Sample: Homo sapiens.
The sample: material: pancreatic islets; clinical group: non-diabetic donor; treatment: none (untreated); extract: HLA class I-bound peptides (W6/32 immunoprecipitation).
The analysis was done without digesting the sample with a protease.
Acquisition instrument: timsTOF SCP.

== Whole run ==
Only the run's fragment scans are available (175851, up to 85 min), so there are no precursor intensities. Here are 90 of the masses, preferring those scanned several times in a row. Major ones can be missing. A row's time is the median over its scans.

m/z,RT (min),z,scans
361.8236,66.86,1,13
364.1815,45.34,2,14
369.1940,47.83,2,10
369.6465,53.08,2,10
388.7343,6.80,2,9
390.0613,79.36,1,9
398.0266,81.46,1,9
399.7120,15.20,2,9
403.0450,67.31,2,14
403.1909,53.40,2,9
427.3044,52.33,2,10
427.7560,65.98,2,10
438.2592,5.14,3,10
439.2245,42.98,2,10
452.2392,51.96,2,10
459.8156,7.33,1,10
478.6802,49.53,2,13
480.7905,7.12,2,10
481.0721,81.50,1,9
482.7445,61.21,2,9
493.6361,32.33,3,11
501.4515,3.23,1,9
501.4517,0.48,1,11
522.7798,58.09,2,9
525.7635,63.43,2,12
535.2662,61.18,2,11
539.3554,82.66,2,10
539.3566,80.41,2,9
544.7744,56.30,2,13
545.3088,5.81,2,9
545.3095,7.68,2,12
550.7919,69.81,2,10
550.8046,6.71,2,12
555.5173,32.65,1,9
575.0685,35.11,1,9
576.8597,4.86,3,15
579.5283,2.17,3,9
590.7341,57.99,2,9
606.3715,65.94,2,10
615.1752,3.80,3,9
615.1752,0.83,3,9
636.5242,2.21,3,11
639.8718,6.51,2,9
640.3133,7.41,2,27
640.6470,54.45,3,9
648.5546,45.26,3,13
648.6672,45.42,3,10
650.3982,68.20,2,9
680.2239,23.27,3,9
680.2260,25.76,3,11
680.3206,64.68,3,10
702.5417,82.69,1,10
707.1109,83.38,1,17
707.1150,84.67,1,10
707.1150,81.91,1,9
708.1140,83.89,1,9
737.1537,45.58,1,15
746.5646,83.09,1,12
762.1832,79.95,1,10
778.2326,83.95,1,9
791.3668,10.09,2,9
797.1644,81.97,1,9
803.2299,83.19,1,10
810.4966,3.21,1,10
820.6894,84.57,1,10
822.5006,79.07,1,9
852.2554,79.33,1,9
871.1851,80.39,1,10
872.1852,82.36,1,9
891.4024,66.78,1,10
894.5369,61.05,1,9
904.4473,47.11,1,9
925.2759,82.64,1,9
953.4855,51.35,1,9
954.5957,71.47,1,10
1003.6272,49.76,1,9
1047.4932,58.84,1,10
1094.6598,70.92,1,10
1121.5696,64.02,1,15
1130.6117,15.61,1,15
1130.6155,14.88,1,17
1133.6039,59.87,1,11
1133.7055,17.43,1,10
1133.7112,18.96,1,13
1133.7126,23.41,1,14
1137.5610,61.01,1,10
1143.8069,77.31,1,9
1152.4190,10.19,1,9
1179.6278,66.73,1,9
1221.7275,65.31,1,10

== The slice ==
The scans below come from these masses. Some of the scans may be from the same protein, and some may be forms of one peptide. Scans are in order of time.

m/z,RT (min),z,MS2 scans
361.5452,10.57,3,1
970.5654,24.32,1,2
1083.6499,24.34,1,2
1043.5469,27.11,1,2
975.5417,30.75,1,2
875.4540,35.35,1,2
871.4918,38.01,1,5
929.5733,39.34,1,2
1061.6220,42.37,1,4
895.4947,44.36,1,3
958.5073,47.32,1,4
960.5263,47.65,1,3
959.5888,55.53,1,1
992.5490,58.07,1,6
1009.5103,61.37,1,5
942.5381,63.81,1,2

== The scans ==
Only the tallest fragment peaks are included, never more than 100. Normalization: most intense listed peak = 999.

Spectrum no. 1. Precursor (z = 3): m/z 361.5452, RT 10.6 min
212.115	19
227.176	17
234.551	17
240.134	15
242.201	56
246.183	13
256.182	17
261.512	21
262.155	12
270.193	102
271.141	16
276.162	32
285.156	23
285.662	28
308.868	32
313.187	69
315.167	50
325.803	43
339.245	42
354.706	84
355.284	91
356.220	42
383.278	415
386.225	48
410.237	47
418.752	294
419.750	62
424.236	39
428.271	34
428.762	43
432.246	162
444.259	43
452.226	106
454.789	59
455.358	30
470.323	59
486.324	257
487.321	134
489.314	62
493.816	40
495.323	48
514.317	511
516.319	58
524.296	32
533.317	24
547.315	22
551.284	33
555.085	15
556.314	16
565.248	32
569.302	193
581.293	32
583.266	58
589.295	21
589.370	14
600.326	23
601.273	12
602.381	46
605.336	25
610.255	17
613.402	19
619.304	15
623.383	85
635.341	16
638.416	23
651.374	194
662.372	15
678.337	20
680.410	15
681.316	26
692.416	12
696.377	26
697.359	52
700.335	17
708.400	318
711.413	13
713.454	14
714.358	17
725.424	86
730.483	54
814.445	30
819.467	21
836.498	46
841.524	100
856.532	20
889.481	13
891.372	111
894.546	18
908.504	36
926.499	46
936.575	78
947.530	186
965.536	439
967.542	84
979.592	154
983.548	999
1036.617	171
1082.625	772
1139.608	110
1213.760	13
Assigned peaks:
242.20	a2
270.19	b2
285.16	y5++
315.17	int. GKE
354.71	b6++
355.28	a3
383.28	b3
410.24	b7-NH3++
418.75	b7++
432.25	y4
452.23	int. HGKE
486.32	a4
487.32	a4 13C
514.32	b4
551.28	y5-H2O
569.30	y5
623.38	a5
651.37	b5
680.41	a6
700.34	y6
708.40	b6
819.47	b7-NH3
836.50	b7
908.50	y8-H2O
926.50	y8
947.53	b8-H2O
965.54	b8
1082.63	p
Peptide candidates:
1. RLLMHGKEV: 99%
Protein: Poly(rC)-binding protein 1 (PCBP1, Q15365) (or a close relative)

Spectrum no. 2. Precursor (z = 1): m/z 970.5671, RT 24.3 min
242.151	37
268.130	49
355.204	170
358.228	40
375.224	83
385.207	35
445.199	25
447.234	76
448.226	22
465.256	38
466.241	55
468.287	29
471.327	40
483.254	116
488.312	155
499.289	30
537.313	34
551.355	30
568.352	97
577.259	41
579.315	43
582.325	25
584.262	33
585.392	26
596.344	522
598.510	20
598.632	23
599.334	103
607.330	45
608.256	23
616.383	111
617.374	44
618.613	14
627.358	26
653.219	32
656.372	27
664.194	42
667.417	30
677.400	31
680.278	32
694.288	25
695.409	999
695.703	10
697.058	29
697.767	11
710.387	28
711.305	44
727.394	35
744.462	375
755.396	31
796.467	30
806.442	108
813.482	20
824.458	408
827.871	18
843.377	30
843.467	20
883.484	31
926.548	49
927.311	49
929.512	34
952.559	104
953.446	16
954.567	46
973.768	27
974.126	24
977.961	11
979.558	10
Assigned peaks:
242.15	int. QL
355.20	b3
375.22	y3
465.26	b4-H2O
466.24	b4-NH3
483.25	b4
488.31	y4
499.29	int. EKQL
568.35	a5
579.32	b5-NH3
596.34	b5
599.33	y5-NH3
616.38	y5
667.42	a6
677.40	b6-H2O
695.41	b6
744.46	y6
796.47	a7
806.44	b7-H2O
824.46	b7
952.56	p-H2O
Peptide candidates:
1. PEKQLVEK: 99%
Protein: Zinc finger protein 292 (ZNF292, O60281)

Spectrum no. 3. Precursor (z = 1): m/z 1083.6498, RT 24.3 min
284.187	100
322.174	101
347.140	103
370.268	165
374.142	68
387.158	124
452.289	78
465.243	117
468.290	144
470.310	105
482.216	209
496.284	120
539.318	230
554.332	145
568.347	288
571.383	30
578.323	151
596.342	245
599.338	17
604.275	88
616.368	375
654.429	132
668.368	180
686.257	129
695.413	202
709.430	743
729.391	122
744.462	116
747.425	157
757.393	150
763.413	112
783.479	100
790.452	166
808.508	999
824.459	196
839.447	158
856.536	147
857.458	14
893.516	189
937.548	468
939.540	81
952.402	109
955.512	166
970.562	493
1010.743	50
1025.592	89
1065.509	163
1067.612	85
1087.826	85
Compared with scan 2, this peptide measures about 113.08 Da heavier. Shared peaks include that scan's y5 and y6. Moved by the same mass: scan 2's b3 to 468.29 (b4 here), b4 to 596.34 (b5 here), b5 to 709.43 (b6 here), b6 to 808.51 (b7 here), b7 to 937.55 (b8 here).
Assigned peaks:
468.29	b4
470.31	y4-H2O
568.35	a5
578.32	b5-H2O
596.34	b5
599.34	y5-NH3
616.37	y5
695.41	int. PEKQLV
709.43	b6
744.46	y6
808.51	b7
937.55	b8
970.56	y8
Peptide candidates:
1. IPEKQLVEK: 99%
Protein: Zinc finger protein 292 (ZNF292, O60281)

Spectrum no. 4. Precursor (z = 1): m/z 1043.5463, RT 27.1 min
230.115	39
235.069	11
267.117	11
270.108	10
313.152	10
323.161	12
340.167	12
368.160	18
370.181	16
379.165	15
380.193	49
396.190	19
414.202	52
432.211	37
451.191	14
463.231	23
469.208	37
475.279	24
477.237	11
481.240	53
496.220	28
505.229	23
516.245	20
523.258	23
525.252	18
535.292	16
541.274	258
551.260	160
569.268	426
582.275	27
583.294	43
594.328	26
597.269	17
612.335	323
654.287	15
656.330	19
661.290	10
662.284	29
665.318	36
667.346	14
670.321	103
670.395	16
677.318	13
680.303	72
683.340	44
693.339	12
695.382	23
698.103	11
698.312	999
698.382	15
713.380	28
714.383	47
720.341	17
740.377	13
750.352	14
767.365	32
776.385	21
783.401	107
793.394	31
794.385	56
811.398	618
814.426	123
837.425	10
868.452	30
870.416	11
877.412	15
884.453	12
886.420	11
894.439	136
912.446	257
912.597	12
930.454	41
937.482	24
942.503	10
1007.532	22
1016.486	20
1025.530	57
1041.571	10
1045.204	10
Assigned peaks:
230.12	b2
340.17	int. TTH
368.16	int. THE
380.19	int. HEL
414.20	b4-H2O
432.21	b4
469.21	int. TTHE
475.28	y4
481.24	int. THEL
541.27	a5
551.26	b5-H2O
569.27	b5
594.33	y5-H2O
612.34	y5
670.32	a6
680.30	b6-H2O
695.38	y6-H2O
698.31	b6
713.38	y6
783.40	a7
793.39	b7-H2O
811.40	b7
814.43	y7
884.45	a8
894.44	b8-H2O
912.45	b8
942.50	y8
1025.53	p-H2O
Peptide candidates:
1. TQTTHELTI: 99%
Protein: Poly(rC)-binding protein 1 (PCBP1, Q15365)

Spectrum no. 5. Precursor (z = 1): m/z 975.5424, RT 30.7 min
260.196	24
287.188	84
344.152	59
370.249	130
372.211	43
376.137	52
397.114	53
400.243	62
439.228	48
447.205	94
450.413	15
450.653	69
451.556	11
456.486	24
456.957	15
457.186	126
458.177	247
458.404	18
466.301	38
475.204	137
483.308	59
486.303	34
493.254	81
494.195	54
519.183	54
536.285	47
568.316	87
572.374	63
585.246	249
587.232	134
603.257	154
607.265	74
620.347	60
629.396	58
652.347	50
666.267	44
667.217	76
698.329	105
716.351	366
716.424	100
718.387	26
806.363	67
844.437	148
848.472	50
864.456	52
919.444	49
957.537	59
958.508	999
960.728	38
Assigned peaks:
260.20	y2
344.15	int. SGAQ
370.25	int. QIK
447.21	a5
457.19	b5-H2O
458.18	b5-NH3
475.20	b5
572.37	y5
585.25	b6-H2O
603.26	b6
629.40	y6
698.33	b7-H2O
716.35	b7
716.42	y7
844.44	b8
957.54	p-H2O
958.51	p-NH3
Peptide candidates:
1. QMSGAQIKI: 99%
Protein: Poly(rC)-binding protein 1 (PCBP1, Q15365) (or a close relative)

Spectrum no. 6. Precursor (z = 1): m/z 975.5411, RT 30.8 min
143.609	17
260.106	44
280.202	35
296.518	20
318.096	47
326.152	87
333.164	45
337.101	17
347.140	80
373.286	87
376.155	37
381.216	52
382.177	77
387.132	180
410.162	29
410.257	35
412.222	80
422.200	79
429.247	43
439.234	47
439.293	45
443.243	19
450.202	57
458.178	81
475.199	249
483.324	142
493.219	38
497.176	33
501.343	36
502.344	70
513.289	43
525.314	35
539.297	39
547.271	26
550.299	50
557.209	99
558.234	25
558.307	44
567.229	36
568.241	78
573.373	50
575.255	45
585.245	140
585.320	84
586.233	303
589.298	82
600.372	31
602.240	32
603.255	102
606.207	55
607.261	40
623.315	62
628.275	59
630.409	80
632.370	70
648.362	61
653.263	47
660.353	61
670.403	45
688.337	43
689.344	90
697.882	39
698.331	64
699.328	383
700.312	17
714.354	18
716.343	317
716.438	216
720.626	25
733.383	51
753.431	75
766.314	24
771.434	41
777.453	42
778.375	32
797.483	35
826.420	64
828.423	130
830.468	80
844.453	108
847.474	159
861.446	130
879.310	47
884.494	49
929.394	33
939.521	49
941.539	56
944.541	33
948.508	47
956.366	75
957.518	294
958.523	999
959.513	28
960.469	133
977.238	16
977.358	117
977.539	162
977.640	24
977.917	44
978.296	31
The same precursor as scan 5 and at about the same time. Shared peaks include scan 5's b5, b6, b7, b8 and y7.
Assigned peaks:
260.11	b2
347.14	b3
373.29	y3
387.13	b4-NH3
458.18	b5-NH3
475.20	b5
483.32	y4-H2O
501.34	y4
575.26	a6
585.25	b6-H2O
586.23	b6-NH3
603.26	b6
698.33	b7-H2O
699.33	b7-NH3
716.34	b7
716.44	y7
826.42	b8-H2O
830.47	y8-NH3
844.45	b8
847.47	y8
957.52	p-H2O
958.52	p-NH3
959.51	p-NH3 13C
Peptide candidates:
1. QMSGAQIKI: 99%
Protein: Poly(rC)-binding protein 1 (PCBP1, Q15365) (or a close relative)

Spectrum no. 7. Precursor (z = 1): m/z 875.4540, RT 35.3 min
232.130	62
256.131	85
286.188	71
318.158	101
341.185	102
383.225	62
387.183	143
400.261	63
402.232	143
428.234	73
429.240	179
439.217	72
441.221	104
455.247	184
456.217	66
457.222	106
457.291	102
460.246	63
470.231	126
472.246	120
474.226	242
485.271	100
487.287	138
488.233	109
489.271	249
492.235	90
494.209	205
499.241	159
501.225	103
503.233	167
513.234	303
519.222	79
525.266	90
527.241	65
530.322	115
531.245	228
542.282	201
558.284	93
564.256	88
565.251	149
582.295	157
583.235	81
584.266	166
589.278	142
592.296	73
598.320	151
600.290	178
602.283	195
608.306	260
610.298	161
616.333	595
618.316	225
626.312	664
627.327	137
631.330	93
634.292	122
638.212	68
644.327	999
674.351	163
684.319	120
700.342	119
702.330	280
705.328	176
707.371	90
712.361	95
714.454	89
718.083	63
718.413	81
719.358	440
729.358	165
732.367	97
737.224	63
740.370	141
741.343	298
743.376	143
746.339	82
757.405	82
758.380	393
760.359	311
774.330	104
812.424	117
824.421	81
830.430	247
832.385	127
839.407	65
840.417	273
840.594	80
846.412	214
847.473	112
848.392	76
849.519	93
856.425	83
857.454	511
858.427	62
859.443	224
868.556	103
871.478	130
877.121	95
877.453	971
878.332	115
Assigned peaks:
232.13	y2
387.18	b4
402.23	y4
456.22	b5-H2O
472.25	y5-NH3
474.23	b5
489.27	y5
513.23	b6-H2O
531.25	b6
600.29	y6-H2O
616.33	a7
618.32	y6
626.31	b7-H2O
644.33	b7
702.33	y7-NH3
719.36	y7
740.37	b8-H2O
741.34	b8-NH3
758.38	b8
857.45	p-H2O
858.43	p-NH3
Peptide candidates:
1. GVTESGLNV: 99%
Protein: Poly(rC)-binding protein 1 (PCBP1, Q15365)

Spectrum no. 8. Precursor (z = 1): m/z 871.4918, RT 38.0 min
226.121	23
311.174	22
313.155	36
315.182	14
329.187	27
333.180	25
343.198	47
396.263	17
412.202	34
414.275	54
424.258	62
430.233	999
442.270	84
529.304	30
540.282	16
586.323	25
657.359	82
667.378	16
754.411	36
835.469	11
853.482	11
Assigned peaks:
226.12	int. PQ
313.16	int. PQS
333.18	y3
343.20	b4
414.28	a5
424.26	b5-H2O
430.23	y4
442.27	b5
529.30	y5
586.32	y6
657.36	y7
667.38	b7
754.41	b8
853.48	p-H2O
Peptide candidates:
1. TIAGVPQSV: 99%
Protein: Poly(rC)-binding protein 1 (PCBP1, Q15365)

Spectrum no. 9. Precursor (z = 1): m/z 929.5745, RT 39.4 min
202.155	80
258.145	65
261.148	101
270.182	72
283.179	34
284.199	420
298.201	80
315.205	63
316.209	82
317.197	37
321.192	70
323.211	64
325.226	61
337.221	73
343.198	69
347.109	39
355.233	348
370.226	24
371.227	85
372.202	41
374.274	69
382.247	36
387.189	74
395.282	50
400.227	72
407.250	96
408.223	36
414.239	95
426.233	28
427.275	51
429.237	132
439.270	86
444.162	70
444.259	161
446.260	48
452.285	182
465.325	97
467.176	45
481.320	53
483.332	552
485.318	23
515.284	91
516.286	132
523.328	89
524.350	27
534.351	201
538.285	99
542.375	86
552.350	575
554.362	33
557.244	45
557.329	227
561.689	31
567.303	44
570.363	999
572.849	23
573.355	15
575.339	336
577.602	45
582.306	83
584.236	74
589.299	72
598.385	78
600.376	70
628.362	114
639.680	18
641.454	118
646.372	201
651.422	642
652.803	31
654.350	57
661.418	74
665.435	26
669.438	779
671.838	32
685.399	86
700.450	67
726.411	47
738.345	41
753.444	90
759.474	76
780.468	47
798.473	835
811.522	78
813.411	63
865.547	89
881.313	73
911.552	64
Assigned peaks:
261.15	y2
284.20	b3
315.21	int. KSV
337.22	b4-H2O
355.23	b4
429.24	y4-H2O
465.33	b5-H2O
483.33	b5
542.38	a6
552.35	b6-H2O
557.33	y5-H2O
570.36	b6
575.34	y5
628.36	y6-H2O
646.37	y6
651.42	b7-H2O
669.44	b7
759.47	y7
780.47	b8-H2O
798.47	b8
911.55	p-H2O
Peptide candidates:
1. GLIAKSVEI: 99%
Protein: Zinc finger protein 292 (ZNF292, O60281)

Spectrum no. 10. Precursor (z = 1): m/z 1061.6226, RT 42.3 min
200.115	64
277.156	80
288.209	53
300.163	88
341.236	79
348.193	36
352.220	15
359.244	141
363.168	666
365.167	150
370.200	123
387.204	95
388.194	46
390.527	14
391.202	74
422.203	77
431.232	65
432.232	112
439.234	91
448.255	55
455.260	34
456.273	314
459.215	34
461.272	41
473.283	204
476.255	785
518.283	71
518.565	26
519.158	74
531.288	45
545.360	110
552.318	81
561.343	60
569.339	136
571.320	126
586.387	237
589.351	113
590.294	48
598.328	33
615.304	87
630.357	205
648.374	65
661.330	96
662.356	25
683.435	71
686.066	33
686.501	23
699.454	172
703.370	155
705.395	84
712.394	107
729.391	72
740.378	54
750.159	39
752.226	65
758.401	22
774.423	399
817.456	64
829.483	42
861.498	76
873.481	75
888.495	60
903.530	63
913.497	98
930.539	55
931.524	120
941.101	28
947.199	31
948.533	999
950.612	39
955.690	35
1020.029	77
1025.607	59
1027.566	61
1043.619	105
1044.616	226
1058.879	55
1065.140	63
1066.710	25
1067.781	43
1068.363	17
Assigned peaks:
277.16	int. YL
288.21	y2
341.24	y3-H2O
359.24	y3
363.17	b3
448.26	a4
456.27	y4-NH3
459.22	b4-NH3
473.28	y4
476.26	b4
561.34	a5
569.34	y5-NH3
571.32	b5-H2O
586.39	y5
589.35	b5
699.45	y6
703.37	b6
774.42	b7
913.50	b8-NH3
930.54	b8
1043.62	p-H2O
1044.62	p-NH3
Peptide candidates:
1. AQYLINARL: 99%
Protein: Poly(rC)-binding protein 1 (PCBP1, Q15365) (or a close relative)

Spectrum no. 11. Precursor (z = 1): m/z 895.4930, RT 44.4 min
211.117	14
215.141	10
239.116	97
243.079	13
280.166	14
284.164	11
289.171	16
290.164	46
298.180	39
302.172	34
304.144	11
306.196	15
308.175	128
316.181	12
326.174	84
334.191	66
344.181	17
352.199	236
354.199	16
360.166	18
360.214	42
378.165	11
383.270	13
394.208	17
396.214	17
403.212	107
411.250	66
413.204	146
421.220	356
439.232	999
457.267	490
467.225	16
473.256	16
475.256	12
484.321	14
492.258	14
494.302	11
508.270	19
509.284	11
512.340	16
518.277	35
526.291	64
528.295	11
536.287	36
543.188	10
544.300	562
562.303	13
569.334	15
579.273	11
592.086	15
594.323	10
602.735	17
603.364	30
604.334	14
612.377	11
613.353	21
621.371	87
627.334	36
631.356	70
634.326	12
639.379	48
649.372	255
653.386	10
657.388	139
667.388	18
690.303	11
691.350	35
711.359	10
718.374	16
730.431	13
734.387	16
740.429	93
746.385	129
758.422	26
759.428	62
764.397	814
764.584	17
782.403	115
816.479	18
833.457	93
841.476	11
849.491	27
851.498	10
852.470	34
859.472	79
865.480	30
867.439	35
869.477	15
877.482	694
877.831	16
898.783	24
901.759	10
Assigned peaks:
211.12	a2
215.14	int. TI
239.12	b2
280.17	int. ISP-H2O
284.16	int. TIS-H2O
298.18	int. ISP
302.17	int. TIS
326.17	int. PLD
352.20	b3
360.21	y3
413.20	int. SPLD
421.22	b4-H2O
439.23	b4
457.27	y4
518.28	b5-H2O
526.29	y5-H2O
536.29	b5
544.30	y5
621.37	a6
631.36	b6-H2O
639.38	y6-H2O
649.37	b6
657.39	y6
740.43	y7-H2O
746.39	b7-H2O
764.40	b7
877.48	p-H2O
Peptide candidates:
1. HTISPLDL: 99%
Protein: Poly(rC)-binding protein 1 (PCBP1, Q15365)

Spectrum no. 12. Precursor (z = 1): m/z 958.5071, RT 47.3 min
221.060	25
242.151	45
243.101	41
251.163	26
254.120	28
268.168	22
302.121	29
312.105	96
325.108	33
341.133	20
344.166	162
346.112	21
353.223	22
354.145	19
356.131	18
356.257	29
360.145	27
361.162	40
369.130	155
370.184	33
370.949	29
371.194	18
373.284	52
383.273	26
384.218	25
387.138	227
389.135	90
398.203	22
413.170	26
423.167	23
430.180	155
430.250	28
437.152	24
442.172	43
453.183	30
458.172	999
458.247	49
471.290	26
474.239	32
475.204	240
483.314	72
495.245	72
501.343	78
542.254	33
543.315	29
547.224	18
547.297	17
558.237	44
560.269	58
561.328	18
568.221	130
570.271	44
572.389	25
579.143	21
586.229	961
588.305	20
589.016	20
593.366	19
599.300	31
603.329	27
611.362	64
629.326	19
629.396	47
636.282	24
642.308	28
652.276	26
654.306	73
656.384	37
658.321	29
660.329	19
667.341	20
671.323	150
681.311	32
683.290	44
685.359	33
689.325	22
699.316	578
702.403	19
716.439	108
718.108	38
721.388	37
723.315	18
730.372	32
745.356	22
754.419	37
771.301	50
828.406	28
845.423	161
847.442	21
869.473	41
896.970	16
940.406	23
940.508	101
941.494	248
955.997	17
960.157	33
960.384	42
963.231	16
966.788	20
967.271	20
Relative to scan 6, this peptide measures about 17.03 Da lighter. Shared peaks include scan 6's y3, y4 and y7. Shifted by that mass: scan 6's b5 to 458.17, b6 to 586.23, b7 to 699.32.
Assigned peaks:
242.15	int. QI
302.12	a3
369.13	b4-H2O
373.28	y3
387.14	b4
430.18	a5
458.17	b5
501.34	y4
558.24	a6
568.22	b6-H2O
572.39	y5
586.23	b6
629.40	y6
671.32	a7
681.31	b7-H2O
699.32	b7
716.44	y7
940.51	p-H2O
941.49	p-NH3
Peptide candidates:
1. [-17.0265]-QMSGAQIKI: 99%
Protein: Poly(rC)-binding protein 1 (PCBP1, Q15365) (or a close relative)

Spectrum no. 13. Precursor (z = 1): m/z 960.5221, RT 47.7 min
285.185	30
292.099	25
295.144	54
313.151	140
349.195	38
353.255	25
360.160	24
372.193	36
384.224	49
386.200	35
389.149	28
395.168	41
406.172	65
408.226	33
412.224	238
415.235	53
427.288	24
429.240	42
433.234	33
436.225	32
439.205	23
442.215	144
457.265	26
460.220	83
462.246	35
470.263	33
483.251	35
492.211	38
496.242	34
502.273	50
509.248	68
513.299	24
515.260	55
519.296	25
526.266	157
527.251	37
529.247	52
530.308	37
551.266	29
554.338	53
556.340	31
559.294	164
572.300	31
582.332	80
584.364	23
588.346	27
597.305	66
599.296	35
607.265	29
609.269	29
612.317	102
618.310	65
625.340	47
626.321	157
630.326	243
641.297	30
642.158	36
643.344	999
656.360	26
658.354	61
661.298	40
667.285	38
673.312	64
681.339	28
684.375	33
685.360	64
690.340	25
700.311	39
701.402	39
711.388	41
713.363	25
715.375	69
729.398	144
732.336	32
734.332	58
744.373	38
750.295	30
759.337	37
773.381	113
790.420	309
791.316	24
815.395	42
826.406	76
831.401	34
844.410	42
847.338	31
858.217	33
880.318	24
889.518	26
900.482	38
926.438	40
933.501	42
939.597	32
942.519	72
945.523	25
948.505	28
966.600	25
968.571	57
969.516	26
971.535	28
Assigned peaks:
295.14	int. PSQ-H2O
313.15	int. PSQ
412.22	int. PSQV
415.24	b4
460.22	int. FPSQ
502.27	b5
526.27	int. PSQVN
612.32	b6-H2O
625.34	y6-H2O
626.32	y6-NH3
630.33	b6
643.34	y6
701.40	a7
711.39	b7-H2O
729.40	b7
773.38	y7-NH3
790.42	y7
826.41	b8-NH3
942.52	p-H2O
Peptide candidates:
1. AVFPSQVNV: 99%
Protein: Zinc finger protein 292 (ZNF292, O60281)

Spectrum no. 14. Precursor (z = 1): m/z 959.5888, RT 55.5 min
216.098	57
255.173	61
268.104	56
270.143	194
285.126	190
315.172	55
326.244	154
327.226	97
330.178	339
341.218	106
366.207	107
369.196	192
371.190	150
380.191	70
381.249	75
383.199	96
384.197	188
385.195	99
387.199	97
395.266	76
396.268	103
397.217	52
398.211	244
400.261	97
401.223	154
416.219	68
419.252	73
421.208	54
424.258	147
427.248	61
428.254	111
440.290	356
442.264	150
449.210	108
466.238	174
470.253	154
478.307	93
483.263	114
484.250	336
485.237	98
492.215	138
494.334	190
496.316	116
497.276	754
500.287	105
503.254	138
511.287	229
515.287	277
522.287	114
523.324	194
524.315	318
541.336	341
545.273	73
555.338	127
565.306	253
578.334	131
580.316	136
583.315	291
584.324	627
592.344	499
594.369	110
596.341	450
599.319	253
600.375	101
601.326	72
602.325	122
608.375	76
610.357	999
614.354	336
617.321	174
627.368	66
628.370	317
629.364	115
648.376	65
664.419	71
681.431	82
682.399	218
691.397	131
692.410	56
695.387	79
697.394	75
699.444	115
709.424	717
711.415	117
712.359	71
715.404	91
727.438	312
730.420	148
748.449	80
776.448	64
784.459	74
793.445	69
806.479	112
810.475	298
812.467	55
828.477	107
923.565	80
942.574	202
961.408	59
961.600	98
Assigned peaks:
326.24	b3
341.22	int. LIN
416.22	int. INTS
419.25	y4
440.29	b4
442.26	int. LINT
523.32	b5-H2O
524.32	b5-NH3
541.34	b5
600.38	a6
610.36	b6-H2O
617.32	y6-NH3
628.37	b6
629.36	b6 13C
699.44	a7
709.42	b7-H2O
727.44	b7
810.48	b8-H2O
Peptide candidates:
1. VLINTSVTL: 99%
Protein: Zinc finger protein 292 (ZNF292, O60281)

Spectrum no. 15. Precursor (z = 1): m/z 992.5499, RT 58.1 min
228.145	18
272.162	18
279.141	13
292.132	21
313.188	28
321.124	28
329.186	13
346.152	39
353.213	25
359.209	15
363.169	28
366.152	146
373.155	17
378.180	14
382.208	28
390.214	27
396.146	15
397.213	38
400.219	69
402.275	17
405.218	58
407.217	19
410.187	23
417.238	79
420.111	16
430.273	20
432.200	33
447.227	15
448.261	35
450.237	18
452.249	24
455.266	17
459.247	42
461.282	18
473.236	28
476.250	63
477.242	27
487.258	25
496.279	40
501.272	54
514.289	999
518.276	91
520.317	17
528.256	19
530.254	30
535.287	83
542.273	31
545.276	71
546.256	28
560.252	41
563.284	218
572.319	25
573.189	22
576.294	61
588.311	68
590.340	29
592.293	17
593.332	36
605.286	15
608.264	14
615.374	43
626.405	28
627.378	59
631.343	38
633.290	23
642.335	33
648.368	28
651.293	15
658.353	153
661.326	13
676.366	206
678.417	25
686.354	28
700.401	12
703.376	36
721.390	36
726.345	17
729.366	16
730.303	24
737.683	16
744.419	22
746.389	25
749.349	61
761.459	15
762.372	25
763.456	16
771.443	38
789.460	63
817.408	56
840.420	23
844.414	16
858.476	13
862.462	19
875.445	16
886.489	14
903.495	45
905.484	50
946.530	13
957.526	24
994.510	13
Assigned peaks:
272.16	b3
313.19	int. LAQ
363.17	int. AQY
382.21	b4-H2O
400.22	b4
405.22	int. QYL
430.27	y4
476.25	int. LAQY
535.29	a5
545.28	b5-H2O
546.26	b5-NH3
563.28	b5
576.29	y5-NH3
593.33	y5
648.37	a6
658.35	b6-H2O
676.37	b6
721.39	y6
761.46	a7
771.44	b7-H2O
789.46	b7
903.50	b8
Peptide candidates:
1. SLAQYLINA: 99%
Protein: Poly(rC)-binding protein 1 (PCBP1, Q15365) (or a close relative)

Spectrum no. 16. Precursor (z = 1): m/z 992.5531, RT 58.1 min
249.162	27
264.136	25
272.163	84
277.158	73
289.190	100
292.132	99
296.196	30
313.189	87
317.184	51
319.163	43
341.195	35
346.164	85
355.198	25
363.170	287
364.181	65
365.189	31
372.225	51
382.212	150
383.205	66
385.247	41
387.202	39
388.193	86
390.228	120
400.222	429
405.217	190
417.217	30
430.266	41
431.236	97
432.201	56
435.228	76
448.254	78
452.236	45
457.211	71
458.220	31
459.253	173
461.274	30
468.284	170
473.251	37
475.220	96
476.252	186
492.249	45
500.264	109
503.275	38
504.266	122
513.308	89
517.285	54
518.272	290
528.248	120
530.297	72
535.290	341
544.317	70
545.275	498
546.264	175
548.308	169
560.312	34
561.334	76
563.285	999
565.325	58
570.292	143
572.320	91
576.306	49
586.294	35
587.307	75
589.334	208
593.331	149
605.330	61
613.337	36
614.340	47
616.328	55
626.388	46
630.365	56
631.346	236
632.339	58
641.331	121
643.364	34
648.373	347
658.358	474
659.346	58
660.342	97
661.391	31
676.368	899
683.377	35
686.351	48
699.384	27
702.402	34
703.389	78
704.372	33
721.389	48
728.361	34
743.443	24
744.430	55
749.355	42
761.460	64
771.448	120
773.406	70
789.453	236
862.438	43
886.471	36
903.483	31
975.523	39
Same precursor as scan 15 and at about the same time. Recurring here: scan 15's b4, b5, b6, b7, b8, y4, y5 and y6.
Assigned peaks:
249.16	int. YL-CO
264.14	int. QY-CO
272.16	b3
277.16	int. YL
292.13	int. QY
313.19	int. LAQ
317.18	y3
363.17	int. AQY
372.23	a4
382.21	b4-H2O
400.22	b4
405.22	int. QYL
430.27	y4
476.25	int. LAQY
535.29	a5
545.28	b5-H2O
546.26	b5-NH3
563.29	b5
576.31	y5-NH3
593.33	y5
648.37	a6
658.36	b6-H2O
659.35	b6-NH3
676.37	b6
704.37	y6-NH3
721.39	y6
761.46	a7
771.45	b7-H2O
789.45	b7
886.47	b8-NH3
903.48	b8
975.52	p-NH3
Peptide candidates:
1. SLAQYLINA: 99%
Protein: Poly(rC)-binding protein 1 (PCBP1, Q15365) (or a close relative)

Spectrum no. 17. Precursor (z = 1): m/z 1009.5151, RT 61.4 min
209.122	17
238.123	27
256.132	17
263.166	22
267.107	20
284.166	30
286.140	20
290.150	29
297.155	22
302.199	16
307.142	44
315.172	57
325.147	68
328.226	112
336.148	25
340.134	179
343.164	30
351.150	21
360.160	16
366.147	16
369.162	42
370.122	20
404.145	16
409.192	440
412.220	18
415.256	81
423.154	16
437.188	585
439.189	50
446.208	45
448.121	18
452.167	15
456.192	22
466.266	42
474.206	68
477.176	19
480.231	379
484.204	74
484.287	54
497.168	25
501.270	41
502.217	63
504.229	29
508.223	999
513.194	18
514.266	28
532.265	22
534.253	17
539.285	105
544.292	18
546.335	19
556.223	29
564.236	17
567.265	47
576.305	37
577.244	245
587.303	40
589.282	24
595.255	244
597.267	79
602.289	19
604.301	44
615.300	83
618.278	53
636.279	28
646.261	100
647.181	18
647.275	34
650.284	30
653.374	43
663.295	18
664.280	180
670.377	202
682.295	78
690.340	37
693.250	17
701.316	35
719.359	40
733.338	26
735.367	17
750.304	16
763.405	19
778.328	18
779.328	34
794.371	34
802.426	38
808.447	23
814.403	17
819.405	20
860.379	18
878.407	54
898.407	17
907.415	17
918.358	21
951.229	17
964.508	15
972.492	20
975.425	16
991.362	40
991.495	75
Assigned peaks:
238.12	int. PAS-H2O
256.13	int. PAS
284.17	int. SPV
328.23	y3
340.13	b3
343.16	int. PASS
409.19	a4
415.26	y4
437.19	b4
480.23	a5
508.22	b5
539.29	int. PASSPV
567.27	a6
577.24	b6-H2O
595.26	b6
664.28	b7-H2O
670.38	y7
682.30	b7
779.33	b8
878.41	b9
991.50	p-H2O
Peptide candidates:
1. [-17.0265]-QPMPASSPVI: 99%
Protein: Poly(rC)-binding protein 1 (PCBP1, Q15365)

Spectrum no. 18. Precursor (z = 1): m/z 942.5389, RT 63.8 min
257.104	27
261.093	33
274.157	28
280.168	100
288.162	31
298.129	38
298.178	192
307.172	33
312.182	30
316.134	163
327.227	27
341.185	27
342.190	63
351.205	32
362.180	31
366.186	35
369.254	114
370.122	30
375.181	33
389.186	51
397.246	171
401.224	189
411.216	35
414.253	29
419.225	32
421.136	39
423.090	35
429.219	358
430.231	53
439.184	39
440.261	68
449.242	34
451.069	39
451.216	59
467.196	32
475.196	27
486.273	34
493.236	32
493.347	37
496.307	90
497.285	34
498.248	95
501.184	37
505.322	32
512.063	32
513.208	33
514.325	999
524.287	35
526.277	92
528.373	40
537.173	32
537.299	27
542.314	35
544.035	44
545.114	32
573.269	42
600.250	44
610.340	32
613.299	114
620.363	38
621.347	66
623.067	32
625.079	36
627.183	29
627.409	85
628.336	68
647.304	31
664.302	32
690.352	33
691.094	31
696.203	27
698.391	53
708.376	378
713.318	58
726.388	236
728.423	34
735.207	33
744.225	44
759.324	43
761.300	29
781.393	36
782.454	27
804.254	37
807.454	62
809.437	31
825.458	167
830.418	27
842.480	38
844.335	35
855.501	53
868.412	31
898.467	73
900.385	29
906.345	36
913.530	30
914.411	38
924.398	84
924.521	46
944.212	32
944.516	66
Assigned peaks:
280.17	int. IPS-H2O
298.18	int. IPS
316.13	b3
342.19	int. PMI
397.25	int. PSIV
401.22	a4
429.22	b4
514.33	y5
526.28	b5
613.30	b6
627.41	y6
698.39	a7
708.38	b7-H2O
726.39	b7
807.45	b8-H2O
825.46	b8
855.50	y8
924.52	p-H2O
Peptide candidates:
1. SPMIPSIVV: 99%
Protein: Rac GTPase-activating protein 1 (RACGAP1, Q9H0H5)

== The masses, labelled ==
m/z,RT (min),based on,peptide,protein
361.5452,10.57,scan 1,RLLMHGKEV,PCBP1 (or a close relative)
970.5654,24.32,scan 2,PEKQLVEK,ZNF292
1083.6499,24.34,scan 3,IPEKQLVEK,ZNF292
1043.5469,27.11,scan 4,TQTTHELTI,PCBP1
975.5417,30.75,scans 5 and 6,QMSGAQIKI,PCBP1 (or a close relative)
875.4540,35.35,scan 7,GVTESGLNV,PCBP1
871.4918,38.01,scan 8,TIAGVPQSV,PCBP1
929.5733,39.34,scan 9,GLIAKSVEI,ZNF292
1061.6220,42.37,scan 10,AQYLINARL,PCBP1 (or a close relative)
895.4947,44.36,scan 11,HTISPLDL,PCBP1
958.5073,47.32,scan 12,[-17.0265]-QMSGAQIKI,PCBP1 (or a close relative)
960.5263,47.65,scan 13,AVFPSQVNV,ZNF292
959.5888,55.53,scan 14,VLINTSVTL,ZNF292
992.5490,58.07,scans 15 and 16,SLAQYLINA,PCBP1 (or a close relative)
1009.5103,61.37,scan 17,[-17.0265]-QPMPASSPVI,PCBP1
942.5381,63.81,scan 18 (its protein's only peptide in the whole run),SPMIPSIVV,RACGAP1 (rests on one peptide)

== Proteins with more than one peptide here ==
- Scans 1, 4, 5, 6, 7, 8, 10, 11, 12, 15, 16 and 17: 9 peptides of Poly(rC)-binding protein 1 (PCBP1, Q15365). These scans cover residues 4-12, 17-25, 147-155, 184-193, 228-235, 278-286, 307-315 and 337-347 of its 356 residues. 4 of the peptides could also come from a close relative.
- Scans 2, 3, 9, 13 and 14: 5 peptides of Zinc finger protein 292 (ZNF292, O60281). These scans cover residues 1318-1326, 1656-1664, 1861-1869 and 2039-2047 of its 2723 residues.